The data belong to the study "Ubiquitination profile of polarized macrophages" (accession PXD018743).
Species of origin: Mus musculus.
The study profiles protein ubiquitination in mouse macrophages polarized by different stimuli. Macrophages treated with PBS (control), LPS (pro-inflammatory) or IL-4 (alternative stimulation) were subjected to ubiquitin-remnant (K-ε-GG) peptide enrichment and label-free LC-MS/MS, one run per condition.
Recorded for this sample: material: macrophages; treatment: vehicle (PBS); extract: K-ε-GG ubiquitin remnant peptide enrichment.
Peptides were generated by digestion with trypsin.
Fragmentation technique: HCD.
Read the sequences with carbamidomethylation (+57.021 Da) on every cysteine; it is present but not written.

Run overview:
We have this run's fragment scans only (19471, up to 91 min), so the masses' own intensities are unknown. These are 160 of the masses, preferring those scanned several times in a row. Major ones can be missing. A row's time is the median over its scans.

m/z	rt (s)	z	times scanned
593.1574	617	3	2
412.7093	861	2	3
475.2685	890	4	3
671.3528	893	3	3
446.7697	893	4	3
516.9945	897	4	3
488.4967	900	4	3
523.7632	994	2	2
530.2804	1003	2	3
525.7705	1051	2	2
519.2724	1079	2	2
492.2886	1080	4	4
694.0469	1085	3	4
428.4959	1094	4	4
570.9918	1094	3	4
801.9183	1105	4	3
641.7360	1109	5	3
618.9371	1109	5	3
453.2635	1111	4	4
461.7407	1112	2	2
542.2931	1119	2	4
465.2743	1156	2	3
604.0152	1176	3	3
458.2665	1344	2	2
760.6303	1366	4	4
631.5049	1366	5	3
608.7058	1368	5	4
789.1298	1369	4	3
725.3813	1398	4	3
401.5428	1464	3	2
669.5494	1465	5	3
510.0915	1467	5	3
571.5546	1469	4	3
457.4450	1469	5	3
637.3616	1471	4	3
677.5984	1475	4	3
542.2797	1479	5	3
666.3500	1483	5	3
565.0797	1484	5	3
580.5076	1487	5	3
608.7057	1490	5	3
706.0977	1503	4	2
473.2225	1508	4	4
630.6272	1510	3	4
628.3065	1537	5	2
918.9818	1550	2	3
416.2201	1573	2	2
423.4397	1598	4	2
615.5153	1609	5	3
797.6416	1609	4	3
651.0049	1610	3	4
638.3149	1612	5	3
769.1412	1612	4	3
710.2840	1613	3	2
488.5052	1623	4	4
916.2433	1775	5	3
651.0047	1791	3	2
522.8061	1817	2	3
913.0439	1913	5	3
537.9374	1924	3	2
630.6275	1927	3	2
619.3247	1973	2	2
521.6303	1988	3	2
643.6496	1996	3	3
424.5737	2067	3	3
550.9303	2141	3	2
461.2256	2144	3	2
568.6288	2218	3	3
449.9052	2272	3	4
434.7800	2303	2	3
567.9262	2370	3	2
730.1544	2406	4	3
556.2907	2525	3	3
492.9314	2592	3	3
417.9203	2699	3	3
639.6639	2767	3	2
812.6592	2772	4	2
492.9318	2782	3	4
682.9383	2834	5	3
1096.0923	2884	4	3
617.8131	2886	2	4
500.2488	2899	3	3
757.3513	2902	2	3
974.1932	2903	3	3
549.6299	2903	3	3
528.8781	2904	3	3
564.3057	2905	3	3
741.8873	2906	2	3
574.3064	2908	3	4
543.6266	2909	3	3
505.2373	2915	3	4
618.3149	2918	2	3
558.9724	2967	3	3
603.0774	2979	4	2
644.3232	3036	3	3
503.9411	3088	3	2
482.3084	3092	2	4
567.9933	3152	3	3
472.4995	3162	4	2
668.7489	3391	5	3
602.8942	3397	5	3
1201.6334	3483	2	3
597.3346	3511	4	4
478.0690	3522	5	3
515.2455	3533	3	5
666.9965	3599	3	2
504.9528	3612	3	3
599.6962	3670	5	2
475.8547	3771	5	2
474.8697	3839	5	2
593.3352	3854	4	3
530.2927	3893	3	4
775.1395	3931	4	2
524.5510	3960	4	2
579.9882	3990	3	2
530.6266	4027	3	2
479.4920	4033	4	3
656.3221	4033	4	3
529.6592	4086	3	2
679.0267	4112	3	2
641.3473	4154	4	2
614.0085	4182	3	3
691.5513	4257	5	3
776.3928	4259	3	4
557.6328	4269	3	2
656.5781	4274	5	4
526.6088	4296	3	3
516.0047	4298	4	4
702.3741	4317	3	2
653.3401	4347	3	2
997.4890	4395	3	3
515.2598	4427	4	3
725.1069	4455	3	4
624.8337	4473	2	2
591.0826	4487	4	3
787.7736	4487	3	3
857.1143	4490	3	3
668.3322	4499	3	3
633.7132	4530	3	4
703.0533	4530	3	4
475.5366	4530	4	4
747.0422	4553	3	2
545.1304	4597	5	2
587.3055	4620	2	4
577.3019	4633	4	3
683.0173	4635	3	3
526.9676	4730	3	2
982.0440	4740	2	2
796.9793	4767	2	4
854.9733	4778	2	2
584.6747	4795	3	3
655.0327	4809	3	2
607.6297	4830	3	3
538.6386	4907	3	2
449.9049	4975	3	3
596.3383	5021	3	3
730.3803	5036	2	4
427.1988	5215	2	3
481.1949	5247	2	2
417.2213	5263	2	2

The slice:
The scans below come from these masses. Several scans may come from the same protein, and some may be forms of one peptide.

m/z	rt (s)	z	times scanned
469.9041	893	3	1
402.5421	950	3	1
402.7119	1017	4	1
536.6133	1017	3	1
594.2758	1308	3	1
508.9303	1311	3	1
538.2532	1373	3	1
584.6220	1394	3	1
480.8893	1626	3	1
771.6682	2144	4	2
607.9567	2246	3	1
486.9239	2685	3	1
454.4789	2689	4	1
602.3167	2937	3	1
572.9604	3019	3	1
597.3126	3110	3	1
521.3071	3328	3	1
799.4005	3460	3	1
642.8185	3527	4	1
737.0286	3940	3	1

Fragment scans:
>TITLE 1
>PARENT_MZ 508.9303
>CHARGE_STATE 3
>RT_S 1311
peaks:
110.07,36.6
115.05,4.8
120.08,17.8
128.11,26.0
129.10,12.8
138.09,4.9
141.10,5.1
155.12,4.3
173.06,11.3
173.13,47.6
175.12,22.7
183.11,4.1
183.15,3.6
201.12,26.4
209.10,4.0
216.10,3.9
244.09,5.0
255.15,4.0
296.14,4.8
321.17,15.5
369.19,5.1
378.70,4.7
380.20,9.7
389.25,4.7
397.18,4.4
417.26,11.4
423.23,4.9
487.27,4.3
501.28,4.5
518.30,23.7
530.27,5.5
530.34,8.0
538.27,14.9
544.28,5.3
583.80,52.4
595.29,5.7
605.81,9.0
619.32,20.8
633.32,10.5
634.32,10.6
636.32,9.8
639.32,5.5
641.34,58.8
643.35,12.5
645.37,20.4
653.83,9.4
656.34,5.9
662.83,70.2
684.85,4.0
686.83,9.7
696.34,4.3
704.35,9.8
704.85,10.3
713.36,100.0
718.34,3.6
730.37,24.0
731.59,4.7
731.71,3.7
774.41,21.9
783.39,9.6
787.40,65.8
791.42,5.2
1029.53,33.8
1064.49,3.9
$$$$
What each peak is:
- y1, 175.12
- y3, 389.25
- y4, 518.30
- y5, 633.32
- y6, 730.37
- y7, 787.40
- y8, 1029.53
- y9^2+, 583.80
- y10^2+, 619.32
- y11^2+, 662.83
- y12^2+, 713.36
- b2, 201.12
- y11-18^2+, 653.83
- y12-18^2+, 704.35
- y12-17^2+, 704.85
- b2-18, 183.11
- a2, 173.13
- AH internal, 209.10
- SAH internal, 296.14
- HK(gg) internal, 380.20
- TSAH internal, 397.18
- SAHK(gg) internal, 538.27
- H immonium, 110.07
Best candidate: VTSAHK(gg)GPDETLR (confident, 99%)

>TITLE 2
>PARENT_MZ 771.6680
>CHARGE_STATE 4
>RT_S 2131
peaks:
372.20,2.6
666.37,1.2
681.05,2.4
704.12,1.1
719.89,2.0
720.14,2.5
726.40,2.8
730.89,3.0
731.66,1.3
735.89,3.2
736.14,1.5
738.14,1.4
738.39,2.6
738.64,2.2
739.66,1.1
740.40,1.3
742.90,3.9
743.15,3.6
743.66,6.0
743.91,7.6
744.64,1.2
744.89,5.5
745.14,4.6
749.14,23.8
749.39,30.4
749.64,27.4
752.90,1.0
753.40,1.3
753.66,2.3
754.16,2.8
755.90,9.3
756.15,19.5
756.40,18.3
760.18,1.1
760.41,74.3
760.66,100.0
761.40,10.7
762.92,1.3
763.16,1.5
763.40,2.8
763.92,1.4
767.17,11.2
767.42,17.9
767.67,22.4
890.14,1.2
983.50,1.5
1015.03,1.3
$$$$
What each peak is: -
Best candidate: unknown

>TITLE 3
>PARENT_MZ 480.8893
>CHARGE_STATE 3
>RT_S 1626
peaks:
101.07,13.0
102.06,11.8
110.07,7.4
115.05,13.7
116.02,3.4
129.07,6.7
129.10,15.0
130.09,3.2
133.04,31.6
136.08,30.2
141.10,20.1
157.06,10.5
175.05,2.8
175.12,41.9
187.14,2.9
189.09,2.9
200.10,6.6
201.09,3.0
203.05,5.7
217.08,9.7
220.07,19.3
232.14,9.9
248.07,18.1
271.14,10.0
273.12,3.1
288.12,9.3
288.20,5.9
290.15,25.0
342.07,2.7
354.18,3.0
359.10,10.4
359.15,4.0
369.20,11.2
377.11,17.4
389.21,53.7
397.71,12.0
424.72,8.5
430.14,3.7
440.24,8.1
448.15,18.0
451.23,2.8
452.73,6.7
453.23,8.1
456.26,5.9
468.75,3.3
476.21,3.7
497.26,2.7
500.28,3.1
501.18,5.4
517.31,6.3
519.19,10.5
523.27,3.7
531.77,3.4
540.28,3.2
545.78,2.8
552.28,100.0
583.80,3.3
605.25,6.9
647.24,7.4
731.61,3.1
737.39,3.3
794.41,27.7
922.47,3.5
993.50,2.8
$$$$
What each peak is:
- y1, 175.12
- y2, 290.15
- y3, 389.21
- y4, 552.28
- y5, 794.41
- y5^2+, 397.71
- y6, 922.47
- y7, 993.50
- y7^2+, 497.26
- b2, 248.07
- b3, 377.11
- b4, 448.15
- b5, 519.19
- b6, 647.24
- y2-17, 273.12
- y6-18^2+, 452.73
- y6-17^2+, 453.23
- b3-18, 359.10
- b4-18, 430.14
- b5-18, 501.18
- a1, 133.04
- a2, 220.07
- SE-28 internal, 189.09
- AQ internal, 200.10
- EA internal, 201.09
- SE internal, 217.08
- AAQ internal, 271.14
- SEA internal, 288.12
- Q immonium, 101.07
- E immonium, 102.06
- Y immonium, 136.08
Best candidate: CSEAAQK(gg)YVDR (confident, 99%)

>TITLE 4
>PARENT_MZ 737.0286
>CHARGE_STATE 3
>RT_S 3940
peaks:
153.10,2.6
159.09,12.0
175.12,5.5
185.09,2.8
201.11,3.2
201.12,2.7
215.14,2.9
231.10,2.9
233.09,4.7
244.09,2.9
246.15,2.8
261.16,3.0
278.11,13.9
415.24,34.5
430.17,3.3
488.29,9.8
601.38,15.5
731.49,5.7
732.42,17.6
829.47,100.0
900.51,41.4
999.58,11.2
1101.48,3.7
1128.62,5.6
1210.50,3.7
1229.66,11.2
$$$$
What each peak is:
- y1, 175.12
- y2, 246.15
- y3, 488.29
- y4, 601.38
- y5, 732.42
- y6, 829.47
- y6^2+, 415.24
- y7, 900.51
- y8, 999.58
- y9, 1128.62
- y10, 1229.66
- b2, 278.11
- b10, 1210.50
- TE internal, 231.10
- NE internal, 244.09
- NEW internal, 430.17
- W immonium, 159.09
Best candidate: YNSSVNEWTEVAPMLK(gg)AR (confident, 99%)

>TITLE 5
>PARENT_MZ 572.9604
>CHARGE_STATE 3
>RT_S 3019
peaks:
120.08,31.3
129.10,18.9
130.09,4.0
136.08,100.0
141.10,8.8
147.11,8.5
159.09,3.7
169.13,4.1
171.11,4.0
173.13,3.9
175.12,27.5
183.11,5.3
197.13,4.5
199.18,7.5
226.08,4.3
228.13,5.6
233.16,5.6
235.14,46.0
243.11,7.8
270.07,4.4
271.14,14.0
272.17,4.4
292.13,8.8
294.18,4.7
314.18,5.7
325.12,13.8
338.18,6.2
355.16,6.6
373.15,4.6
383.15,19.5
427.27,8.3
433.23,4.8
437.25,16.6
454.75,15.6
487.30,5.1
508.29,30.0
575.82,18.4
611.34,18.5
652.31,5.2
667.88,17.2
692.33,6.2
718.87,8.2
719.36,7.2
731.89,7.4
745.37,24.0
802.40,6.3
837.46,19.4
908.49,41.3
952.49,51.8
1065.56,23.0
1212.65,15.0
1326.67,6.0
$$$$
What each peak is:
- y1, 175.12
- y2, 338.18
- y3, 437.25
- y4, 508.29
- y6, 837.46
- y7, 952.49
- y8, 1065.56
- y9, 1212.65
- y10, 1326.67
- b5, 652.31
- y11-18^2+, 718.87
- y11-17^2+, 719.36
- a2, 235.14
- AV internal, 171.11
- QN internal, 243.11
- YQ internal, 292.13
- K(gg)A internal, 314.18
- F immonium, 120.08
- Y immonium, 136.08
Best candidate: VYQNFIDSK(gg)AVYR (confident, 98%)

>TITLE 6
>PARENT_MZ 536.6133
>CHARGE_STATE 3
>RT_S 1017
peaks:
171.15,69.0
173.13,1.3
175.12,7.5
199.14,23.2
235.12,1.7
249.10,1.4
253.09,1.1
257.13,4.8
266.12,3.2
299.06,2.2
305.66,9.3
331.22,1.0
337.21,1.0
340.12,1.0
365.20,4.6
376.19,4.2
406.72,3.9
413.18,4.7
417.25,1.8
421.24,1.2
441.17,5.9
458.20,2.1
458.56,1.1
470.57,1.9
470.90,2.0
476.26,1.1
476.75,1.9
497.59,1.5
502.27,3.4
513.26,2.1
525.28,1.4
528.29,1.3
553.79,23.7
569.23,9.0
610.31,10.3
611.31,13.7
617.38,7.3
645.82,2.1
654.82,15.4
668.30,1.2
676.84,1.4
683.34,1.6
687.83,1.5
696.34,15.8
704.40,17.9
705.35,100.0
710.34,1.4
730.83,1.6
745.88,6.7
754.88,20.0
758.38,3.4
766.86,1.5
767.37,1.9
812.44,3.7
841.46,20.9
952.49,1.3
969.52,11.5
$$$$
What each peak is:
- y1, 175.12
- y2, 417.25
- y4, 617.38
- y5, 704.40
- y6, 841.46
- y6^2+, 421.24
- y7, 969.52
- y8^2+, 553.79
- y9^2+, 611.31
- y10^2+, 654.82
- y11^2+, 705.35
- y11^3+, 470.57
- y12^2+, 754.88
- b2, 199.14
- b7, 767.37
- y7-17, 952.49
- y7-17^2+, 476.75
- y10-18^2+, 645.82
- y11-18^2+, 696.34
- y12-18^2+, 745.88
- a2, 171.15
- DH internal, 253.09
- HQ internal, 266.12
- SDH internal, 340.12
- TSDH internal, 441.17
- y11^3+ M+1, 470.90
Best candidate: VVTSDHQHSSLK(gg)R (confident, 99%)

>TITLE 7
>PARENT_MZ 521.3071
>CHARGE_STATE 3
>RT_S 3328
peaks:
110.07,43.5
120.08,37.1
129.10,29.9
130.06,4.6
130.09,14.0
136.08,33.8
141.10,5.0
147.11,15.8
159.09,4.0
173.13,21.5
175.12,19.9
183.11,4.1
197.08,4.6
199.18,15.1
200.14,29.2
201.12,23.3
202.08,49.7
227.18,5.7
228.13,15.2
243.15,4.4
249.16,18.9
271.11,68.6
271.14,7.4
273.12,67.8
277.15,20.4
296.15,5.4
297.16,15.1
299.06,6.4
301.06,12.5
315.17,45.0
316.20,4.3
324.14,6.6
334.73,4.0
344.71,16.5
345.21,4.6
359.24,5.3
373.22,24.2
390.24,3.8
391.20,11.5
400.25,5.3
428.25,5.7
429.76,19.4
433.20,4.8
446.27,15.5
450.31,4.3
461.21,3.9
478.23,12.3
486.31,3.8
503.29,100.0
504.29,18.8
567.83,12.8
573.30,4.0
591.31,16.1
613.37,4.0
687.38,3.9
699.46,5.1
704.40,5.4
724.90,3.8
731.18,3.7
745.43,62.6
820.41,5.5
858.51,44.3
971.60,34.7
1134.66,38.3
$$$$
What each peak is:
- y1, 175.12
- y3, 359.24
- y4, 446.27
- y5, 503.29
- y6, 745.43
- y6^2+, 373.22
- y7, 858.51
- y7^2+, 429.76
- y8, 971.60
- y8^2+, 486.31
- y9, 1134.66
- y9^2+, 567.83
- b2, 201.12
- b3, 315.17
- b4, 428.25
- b5, 591.31
- b6, 704.40
- y5-18^2+, 243.15
- b2-18, 183.11
- b3-18, 297.16
- b5-18, 573.30
- b6-17, 687.38
- a2, 173.13
- a4, 400.25
- LI-28 internal, 199.18
- NI-28 internal, 200.14
- SN internal, 202.08
- LI internal, 227.18
- NI internal, 228.13
- IY-28 internal, 249.16
- IY internal, 277.15
- IYL internal, 390.24
- NIY internal, 391.20
- SNIY internal, 478.23
- Y immonium, 136.08
Best candidate: ISNIYLIK(gg)GSALR (confident, 99%)

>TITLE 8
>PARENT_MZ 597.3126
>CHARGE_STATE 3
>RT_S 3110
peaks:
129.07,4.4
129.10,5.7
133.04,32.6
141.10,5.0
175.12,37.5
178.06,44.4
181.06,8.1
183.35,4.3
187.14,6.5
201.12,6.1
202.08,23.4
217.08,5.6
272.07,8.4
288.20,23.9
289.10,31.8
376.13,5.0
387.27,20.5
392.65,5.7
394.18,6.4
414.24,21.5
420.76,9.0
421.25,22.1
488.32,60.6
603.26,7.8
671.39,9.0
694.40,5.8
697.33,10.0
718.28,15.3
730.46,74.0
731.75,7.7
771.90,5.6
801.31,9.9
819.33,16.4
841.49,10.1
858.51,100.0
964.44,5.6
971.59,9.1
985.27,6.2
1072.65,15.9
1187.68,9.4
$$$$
What each peak is:
- y1, 175.12
- y2, 288.20
- y3, 387.27
- y4, 488.32
- y5, 730.46
- y6, 858.51
- y7, 971.59
- y8, 1072.65
- y9, 1187.68
- b2, 289.10
- b3, 376.13
- b5, 603.26
- b6, 718.28
- b7, 819.33
- y6-17, 841.49
- y6-18^2+, 420.76
- y6-17^2+, 421.25
- b2-17, 272.07
- a1, 133.04
- TV internal, 201.12
- SN internal, 202.08
- DT internal, 217.08
Best candidate: CQSNLDTLQK(gg)TVLR (confident, 99%)

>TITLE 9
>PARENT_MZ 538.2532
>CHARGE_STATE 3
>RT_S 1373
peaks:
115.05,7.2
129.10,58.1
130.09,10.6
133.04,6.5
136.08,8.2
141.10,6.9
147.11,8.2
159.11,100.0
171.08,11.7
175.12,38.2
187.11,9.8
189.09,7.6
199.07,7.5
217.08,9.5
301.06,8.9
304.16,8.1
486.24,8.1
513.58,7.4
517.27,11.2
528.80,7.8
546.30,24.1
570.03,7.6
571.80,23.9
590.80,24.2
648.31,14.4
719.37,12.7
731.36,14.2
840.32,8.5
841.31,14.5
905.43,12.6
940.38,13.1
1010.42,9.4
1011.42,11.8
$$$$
What each peak is:
- y1, 175.12
- y2, 304.16
- y3, 546.30
- y6, 905.43
- y7^2+, 517.27
- y8^2+, 590.80
- y9^2+, 648.31
- b2, 217.08
- b2-18, 199.07
- a2, 189.09
Best candidate: ESTDFKETEK(gg)ER (confident, 99%)

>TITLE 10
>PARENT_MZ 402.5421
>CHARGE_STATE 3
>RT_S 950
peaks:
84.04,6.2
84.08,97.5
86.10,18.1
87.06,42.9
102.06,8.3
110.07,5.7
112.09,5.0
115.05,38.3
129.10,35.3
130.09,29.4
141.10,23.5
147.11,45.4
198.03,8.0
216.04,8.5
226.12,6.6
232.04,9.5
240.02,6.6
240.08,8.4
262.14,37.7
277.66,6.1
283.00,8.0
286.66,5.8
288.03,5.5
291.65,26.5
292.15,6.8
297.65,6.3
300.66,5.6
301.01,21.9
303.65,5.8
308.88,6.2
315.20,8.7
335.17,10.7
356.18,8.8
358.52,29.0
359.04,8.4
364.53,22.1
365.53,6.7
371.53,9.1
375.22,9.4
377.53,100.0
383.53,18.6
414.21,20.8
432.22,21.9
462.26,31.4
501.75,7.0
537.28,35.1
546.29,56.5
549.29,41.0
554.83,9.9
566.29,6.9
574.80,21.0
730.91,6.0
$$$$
What each peak is: -
Best candidate: none found

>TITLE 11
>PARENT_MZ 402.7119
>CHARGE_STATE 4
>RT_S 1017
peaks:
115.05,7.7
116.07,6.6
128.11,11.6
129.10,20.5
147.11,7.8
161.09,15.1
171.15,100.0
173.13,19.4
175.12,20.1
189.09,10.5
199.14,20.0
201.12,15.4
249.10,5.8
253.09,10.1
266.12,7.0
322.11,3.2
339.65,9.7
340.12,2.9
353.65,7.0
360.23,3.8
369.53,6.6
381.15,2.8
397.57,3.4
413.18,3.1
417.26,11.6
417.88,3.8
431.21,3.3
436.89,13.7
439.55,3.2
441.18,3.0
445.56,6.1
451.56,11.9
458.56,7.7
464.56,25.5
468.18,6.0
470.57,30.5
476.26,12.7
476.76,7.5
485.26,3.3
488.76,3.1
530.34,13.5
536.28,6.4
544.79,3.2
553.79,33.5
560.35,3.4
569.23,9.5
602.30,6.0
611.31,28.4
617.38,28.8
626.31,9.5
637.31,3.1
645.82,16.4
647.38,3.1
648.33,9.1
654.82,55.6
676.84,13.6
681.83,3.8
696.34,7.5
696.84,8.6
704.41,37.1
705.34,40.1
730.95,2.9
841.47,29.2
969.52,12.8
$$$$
Same neutral mass as scan 6, in a different charge state and at about the same time. Recurring here: that scan's y5, y6, y7, y8^2+, y9^2+, y10^2+, y11^2+ and y11^3+.
What each peak is:
- y1, 175.12
- y2, 417.26
- y3, 530.34
- y4, 617.38
- y5, 704.41
- y6, 841.47
- y7, 969.52
- y7^2+, 485.26
- y8^2+, 553.79
- y8^3+, 369.53
- y9^2+, 611.31
- y10^2+, 654.82
- y10^3+, 436.89
- y11^2+, 705.34
- y11^3+, 470.57
- b2, 199.14
- y7-18^2+, 476.26
- y7-17^2+, 476.76
- y8-18^2+, 544.79
- y9-18^2+, 602.30
- y10-18^2+, 645.82
- y11-18^2+, 696.34
- y11-17^2+, 696.84
- a2, 171.15
- TS-28 internal, 161.09
- VT-28 internal, 173.13
- TS internal, 189.09
- VT internal, 201.12
- DH internal, 253.09
- HQ internal, 266.12
- DHQ internal, 381.15
- TSDH internal, 441.18
- SDHQ internal, 468.18
Best candidate: VVTSDHQHSSLK(gg)R (confident, 99%)

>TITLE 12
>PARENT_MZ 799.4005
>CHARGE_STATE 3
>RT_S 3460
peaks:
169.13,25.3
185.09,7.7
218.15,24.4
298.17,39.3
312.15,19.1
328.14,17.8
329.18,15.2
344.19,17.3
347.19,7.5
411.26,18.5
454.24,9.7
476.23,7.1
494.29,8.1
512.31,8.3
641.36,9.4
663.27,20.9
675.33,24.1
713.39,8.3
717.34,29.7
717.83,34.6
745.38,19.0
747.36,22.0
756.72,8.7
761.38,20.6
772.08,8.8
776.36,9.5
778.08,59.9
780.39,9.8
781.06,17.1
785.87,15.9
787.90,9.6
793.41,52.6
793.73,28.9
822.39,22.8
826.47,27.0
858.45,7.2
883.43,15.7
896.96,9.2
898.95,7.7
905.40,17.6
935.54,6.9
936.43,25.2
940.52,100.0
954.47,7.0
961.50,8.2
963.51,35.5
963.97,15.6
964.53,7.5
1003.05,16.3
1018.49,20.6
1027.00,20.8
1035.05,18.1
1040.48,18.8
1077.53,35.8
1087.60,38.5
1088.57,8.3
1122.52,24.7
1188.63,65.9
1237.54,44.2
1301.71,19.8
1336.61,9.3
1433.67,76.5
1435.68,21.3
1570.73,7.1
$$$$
What each peak is:
- y2, 218.15
- y3, 347.19
- y4, 476.23
- y6, 675.33
- y7, 822.39
- y8, 936.43
- y9, 1122.52
- y10, 1237.54
- y11, 1336.61
- y12, 1433.67
- y12^2+, 717.34
- y13, 1570.73
- y13^2+, 785.87
- y15^2+, 898.95
- y17^2+, 1027.00
- y18^2+, 1077.53
- b2, 344.19
- b5, 713.39
- b6, 826.47
- b12^2+, 787.90
- b14^2+, 896.96
- y3-18, 329.18
- y16-17^2+, 954.47
- y17-17^2+, 1018.49
- b3-18, 454.24
- prec-18^3+, 793.41
- prec-17^3+, 793.73
- PVD internal, 312.15
- y12^2+ M+1, 717.83
Best candidate: K(gg)TQQLLHPVDWNFAQEEAK (probable, 90%)

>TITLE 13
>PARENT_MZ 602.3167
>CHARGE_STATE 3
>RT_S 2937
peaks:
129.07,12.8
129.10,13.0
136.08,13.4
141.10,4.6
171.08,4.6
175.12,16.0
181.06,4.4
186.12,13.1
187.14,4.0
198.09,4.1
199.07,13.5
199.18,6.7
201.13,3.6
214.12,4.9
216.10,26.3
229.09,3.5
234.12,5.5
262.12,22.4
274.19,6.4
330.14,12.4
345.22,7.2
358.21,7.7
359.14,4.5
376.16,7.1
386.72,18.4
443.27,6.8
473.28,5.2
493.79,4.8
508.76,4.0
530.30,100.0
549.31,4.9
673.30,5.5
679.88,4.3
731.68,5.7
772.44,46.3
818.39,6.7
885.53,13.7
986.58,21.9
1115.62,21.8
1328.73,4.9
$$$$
What each peak is:
- y1, 175.12
- y2, 274.19
- y3, 345.22
- y4, 473.28
- y5, 530.30
- y6, 772.44
- y6^2+, 386.72
- y7, 885.53
- y7^2+, 443.27
- y8, 986.58
- y8^2+, 493.79
- y9, 1115.62
- y11, 1328.73
- b2, 216.10
- b3, 330.14
- y9-18^2+, 549.31
- b2-18, 198.09
- b2-17, 199.07
- b6-17, 673.30
- NV-28 internal, 186.12
- NV internal, 214.12
- NN internal, 229.09
- NF-28 internal, 234.12
- NF internal, 262.12
- NNF internal, 376.16
Best candidate: TNNFNVETLK(gg)GQAVR (confident, 99%)

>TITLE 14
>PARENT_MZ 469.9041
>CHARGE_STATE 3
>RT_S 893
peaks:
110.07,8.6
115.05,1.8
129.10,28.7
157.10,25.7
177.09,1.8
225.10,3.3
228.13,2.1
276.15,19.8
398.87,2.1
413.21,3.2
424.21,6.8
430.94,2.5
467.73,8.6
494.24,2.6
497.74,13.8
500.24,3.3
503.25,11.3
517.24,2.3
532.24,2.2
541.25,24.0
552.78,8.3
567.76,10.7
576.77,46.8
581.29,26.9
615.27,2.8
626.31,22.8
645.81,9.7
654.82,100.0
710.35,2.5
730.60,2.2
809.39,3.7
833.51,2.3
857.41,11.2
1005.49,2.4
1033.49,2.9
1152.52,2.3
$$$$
What each peak is:
- y2, 276.15
- y3, 413.21
- y4, 500.24
- y5, 615.27
- y6, 857.41
- y7^2+, 497.74
- y8^2+, 541.25
- y9^2+, 576.77
- y10^2+, 626.31
- y11^2+, 654.82
- b2, 157.10
- y8-18^2+, 532.24
- y9-18^2+, 567.76
- y11-18^2+, 645.81
- a2, 129.10
- SH internal, 225.10
- GVA internal, 228.13
- H immonium, 110.07
Best candidate: VGVASHK(gg)DSHKE (confident, 99%)

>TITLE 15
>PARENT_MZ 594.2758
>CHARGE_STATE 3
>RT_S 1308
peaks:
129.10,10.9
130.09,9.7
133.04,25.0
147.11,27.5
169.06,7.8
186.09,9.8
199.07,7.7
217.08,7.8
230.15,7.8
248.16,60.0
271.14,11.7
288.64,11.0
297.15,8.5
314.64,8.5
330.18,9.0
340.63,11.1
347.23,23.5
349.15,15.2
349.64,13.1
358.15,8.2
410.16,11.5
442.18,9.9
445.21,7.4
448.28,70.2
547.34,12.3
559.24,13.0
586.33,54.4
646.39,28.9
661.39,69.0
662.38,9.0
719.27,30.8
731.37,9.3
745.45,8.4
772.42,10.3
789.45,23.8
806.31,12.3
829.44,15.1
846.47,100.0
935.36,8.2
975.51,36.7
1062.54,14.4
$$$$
What each peak is:
- y1, 147.11
- y2, 248.16
- y3, 347.23
- y4, 448.28
- y5, 547.34
- y6, 661.39
- y7, 789.45
- y8, 846.47
- y9, 975.51
- y10, 1062.54
- b2, 330.18
- b3, 445.21
- b4, 559.24
- b5, 719.27
- b6, 806.31
- b7, 935.36
- y1-18, 129.10
- y1-17, 130.09
- y2-18, 230.15
- y7-17, 772.42
- y8-17, 829.44
- GQ internal, 186.09
- SE-18 internal, 199.07
- SE internal, 217.08
- C(cam) immonium, 133.04
Best candidate: SK(gg)DNCSEGQNVTVTK (confident, 99%)

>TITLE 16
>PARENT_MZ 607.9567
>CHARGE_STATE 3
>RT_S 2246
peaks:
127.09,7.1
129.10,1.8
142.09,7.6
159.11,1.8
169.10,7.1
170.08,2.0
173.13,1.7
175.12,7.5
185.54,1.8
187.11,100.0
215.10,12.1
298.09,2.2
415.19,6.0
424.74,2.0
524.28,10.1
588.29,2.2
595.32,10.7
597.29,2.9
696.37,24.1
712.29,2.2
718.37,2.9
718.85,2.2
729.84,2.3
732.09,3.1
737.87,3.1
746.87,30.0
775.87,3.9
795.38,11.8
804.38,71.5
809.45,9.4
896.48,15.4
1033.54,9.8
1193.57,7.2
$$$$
What each peak is:
- y1, 175.12
- y4, 524.28
- y5, 595.32
- y6, 696.37
- y7, 809.45
- y8, 896.48
- y9, 1033.54
- y10, 1193.57
- y10^2+, 597.29
- y12^2+, 746.87
- y13^2+, 804.38
- b2, 215.10
- y10-18^2+, 588.29
- y12-18^2+, 737.87
- y13-18^2+, 795.38
- a2, 187.11
- CH internal, 298.09
- DGK(gg) internal, 415.19
Best candidate: DVDGK(gg)CHSLTASYVR (confident, 99%)

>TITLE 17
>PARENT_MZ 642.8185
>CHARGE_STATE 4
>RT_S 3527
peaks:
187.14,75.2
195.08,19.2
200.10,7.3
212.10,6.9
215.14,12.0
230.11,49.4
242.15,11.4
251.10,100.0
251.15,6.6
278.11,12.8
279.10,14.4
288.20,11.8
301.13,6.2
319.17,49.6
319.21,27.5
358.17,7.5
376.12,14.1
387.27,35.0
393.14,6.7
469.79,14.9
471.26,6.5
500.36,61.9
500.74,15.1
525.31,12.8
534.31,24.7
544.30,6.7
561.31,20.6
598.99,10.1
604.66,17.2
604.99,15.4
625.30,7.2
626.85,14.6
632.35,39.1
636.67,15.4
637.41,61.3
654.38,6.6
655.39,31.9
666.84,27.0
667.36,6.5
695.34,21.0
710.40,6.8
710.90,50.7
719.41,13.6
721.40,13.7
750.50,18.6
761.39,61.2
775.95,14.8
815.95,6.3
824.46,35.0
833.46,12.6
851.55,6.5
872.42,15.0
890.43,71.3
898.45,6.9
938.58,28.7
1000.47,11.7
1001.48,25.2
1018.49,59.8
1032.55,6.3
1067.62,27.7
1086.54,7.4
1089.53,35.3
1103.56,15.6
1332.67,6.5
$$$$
What each peak is:
- y3, 319.17
- y4, 561.31
- y5, 632.35
- y6, 761.39
- y7, 890.43
- y8, 1018.49
- y9, 1089.53
- b2, 230.11
- b3, 358.17
- b4, 471.26
- b6, 721.40
- b9, 1032.55
- b11, 1332.67
- b11^2+, 666.84
- y7-18, 872.42
- y8-18, 1000.47
- y8-18^2+, 500.74
- b2-18, 212.10
Best candidate: TQQLLHPVDWNFAQEEAK(gg)GSR (confident, 99%)

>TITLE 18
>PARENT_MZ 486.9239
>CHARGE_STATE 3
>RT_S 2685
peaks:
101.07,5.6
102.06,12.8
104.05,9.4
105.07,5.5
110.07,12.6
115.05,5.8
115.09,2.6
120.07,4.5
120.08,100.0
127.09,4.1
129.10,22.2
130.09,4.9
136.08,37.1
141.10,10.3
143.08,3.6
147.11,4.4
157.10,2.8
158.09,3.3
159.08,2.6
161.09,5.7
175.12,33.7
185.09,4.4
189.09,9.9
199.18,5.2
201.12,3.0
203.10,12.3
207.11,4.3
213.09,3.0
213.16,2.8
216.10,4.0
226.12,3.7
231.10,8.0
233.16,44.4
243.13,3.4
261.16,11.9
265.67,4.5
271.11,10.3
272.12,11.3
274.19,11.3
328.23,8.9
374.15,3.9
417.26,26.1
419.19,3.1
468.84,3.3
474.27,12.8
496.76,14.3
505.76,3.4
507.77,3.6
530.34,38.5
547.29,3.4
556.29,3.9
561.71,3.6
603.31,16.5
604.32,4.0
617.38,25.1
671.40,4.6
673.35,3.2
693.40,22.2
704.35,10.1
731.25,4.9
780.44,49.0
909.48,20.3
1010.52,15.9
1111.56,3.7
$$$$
What each peak is:
- y1, 175.12
- y2, 417.26
- y3, 530.34
- y3^2+, 265.67
- y4, 693.40
- y5, 780.44
- y6, 909.48
- y7, 1010.52
- y7^2+, 505.76
- y8, 1111.56
- y8^2+, 556.29
- y10^2+, 673.35
- b2, 261.16
- y1-17, 158.09
- y7-18^2+, 496.76
- y8-18^2+, 547.29
- a2, 233.16
- ST-28 internal, 161.09
- TT-18 internal, 185.09
- ST internal, 189.09
- TT internal, 203.10
- TE-18 internal, 213.09
- TE internal, 231.10
- E immonium, 102.06
- F immonium, 120.08
- Y immonium, 136.08
Best candidate: IFSTTESYLK(gg)R (confident, 99%)

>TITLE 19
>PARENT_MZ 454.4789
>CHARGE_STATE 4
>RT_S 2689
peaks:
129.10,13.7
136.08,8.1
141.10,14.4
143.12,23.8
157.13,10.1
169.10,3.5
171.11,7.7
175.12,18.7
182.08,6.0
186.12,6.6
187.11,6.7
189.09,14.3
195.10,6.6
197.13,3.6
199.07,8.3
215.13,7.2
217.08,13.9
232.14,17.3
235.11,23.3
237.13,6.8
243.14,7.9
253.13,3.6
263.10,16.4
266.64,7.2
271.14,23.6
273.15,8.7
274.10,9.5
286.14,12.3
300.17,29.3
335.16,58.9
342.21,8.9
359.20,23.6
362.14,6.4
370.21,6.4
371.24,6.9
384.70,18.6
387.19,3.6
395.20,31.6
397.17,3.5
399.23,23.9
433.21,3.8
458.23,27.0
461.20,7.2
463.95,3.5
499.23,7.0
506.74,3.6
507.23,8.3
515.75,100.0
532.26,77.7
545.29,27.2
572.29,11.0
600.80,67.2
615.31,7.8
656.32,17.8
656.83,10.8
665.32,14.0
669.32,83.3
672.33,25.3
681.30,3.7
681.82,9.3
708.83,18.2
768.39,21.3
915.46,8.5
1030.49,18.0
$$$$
What each peak is:
- y1, 175.12
- y2, 232.14
- y3, 395.20
- y4, 532.26
- y4^2+, 266.64
- y5, 669.32
- y5^2+, 335.16
- y6, 768.39
- y6^2+, 384.70
- y7, 915.46
- y7^2+, 458.23
- y8, 1030.49
- y8^2+, 515.75
- y9^2+, 572.29
- y10^2+, 600.80
- y11^2+, 665.32
- y12^2+, 708.83
- b2, 300.17
- b3, 399.23
- b5, 615.31
- b6, 672.33
- y8-18^2+, 506.74
- y8-17^2+, 507.23
- y11-18^2+, 656.32
- a3, 371.24
- GI-28 internal, 143.12
- VS-18 internal, 169.10
- GI internal, 171.11
- VS internal, 187.11
- SE-28 internal, 189.09
- SE-18 internal, 199.07
- SE internal, 217.08
- DF-28 internal, 235.11
- VH internal, 237.13
- DF internal, 263.10
- SEG internal, 274.10
- GID internal, 286.14
- K(gg)V internal, 342.21
- GIDF internal, 433.21
- DFVH internal, 499.23
- Y immonium, 136.08
Best candidate: GK(gg)VSEGIDFVHHYGR (confident, 99%)

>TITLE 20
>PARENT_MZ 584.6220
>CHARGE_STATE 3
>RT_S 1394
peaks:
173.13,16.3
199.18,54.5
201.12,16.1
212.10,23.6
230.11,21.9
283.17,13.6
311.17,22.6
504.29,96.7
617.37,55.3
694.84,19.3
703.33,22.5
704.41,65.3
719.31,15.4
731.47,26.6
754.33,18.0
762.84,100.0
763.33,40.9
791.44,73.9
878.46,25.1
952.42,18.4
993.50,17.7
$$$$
What each peak is:
- y3, 504.29
- y4, 617.37
- y5, 704.41
- y6, 791.44
- y7, 878.46
- y8, 993.50
- b3, 230.11
- y12-18^2+, 703.33
- b3-18, 212.10
- b4-18, 311.17
- TV-28 internal, 173.13
- TV internal, 201.12
Best candidate: AGTVQSTNDSSSLSK(gg)R (probable, 90%)

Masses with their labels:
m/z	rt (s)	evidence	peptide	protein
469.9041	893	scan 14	VGVASHK(gg)DSHKE	S100a8
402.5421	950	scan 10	unassigned	-
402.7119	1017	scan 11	VVTSDHQHSSLK(gg)R	Lcmt2
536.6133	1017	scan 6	VVTSDHQHSSLK(gg)R	Lcmt2
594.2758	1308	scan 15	SK(gg)DNCSEGQNVTVTK	Lcmt2
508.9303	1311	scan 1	VTSAHK(gg)GPDETLR	Paics
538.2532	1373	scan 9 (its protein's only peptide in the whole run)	ESTDFKETEK(gg)ER	Dzip3 (rests on one peptide)
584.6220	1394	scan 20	AGTVQSTNDSSSLSK(gg)R	Lcmt2
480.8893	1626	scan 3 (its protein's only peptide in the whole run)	CSEAAQK(gg)YVDR	Hmox2 (rests on one peptide)
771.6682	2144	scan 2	unassigned	-
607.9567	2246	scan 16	DVDGK(gg)CHSLTASYVR	Ercc2
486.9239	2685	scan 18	IFSTTESYLK(gg)R	Ncbp1
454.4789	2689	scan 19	GK(gg)VSEGIDFVHHYGR	Ercc2
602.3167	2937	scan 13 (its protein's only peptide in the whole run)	TNNFNVETLK(gg)GQAVR	Gys1 (or a close relative) (rests on one peptide)
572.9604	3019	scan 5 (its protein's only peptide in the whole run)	VYQNFIDSK(gg)AVYR	Ercc6 (rests on one peptide)
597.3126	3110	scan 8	CQSNLDTLQK(gg)TVLR	Ercc2
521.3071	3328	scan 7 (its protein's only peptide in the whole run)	ISNIYLIK(gg)GSALR	Plod1 (rests on one peptide)
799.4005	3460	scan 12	K(gg)TQQLLHPVDWNFAQEEAK	Cln8
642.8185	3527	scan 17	TQQLLHPVDWNFAQEEAK(gg)GSR	Cln8
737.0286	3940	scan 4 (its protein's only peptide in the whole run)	YNSSVNEWTEVAPMLK(gg)AR	Klhl21 (rests on one peptide)

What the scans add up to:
- Scans 6, 11, 15 and 20: 3 peptides of tRNA wybutosine-synthesizing protein 4 (Lcmt2, Q8BYR1). These scans cover residues 10-25, 345-357 and 454-468 of its 686 residues.
- Scans 8, 16 and 19: 3 peptides of General transcription and DNA repair factor IIH helicase subunit XPD (Ercc2, O08811). These scans cover residues 129-143, 259-272 and 602-616 of its 760 residues.
- Scans 12 and 17: 2 peptides of Protein CLN8 (Cln8, Q9QUK3). These scans cover residues 253-274 of its 288 residues.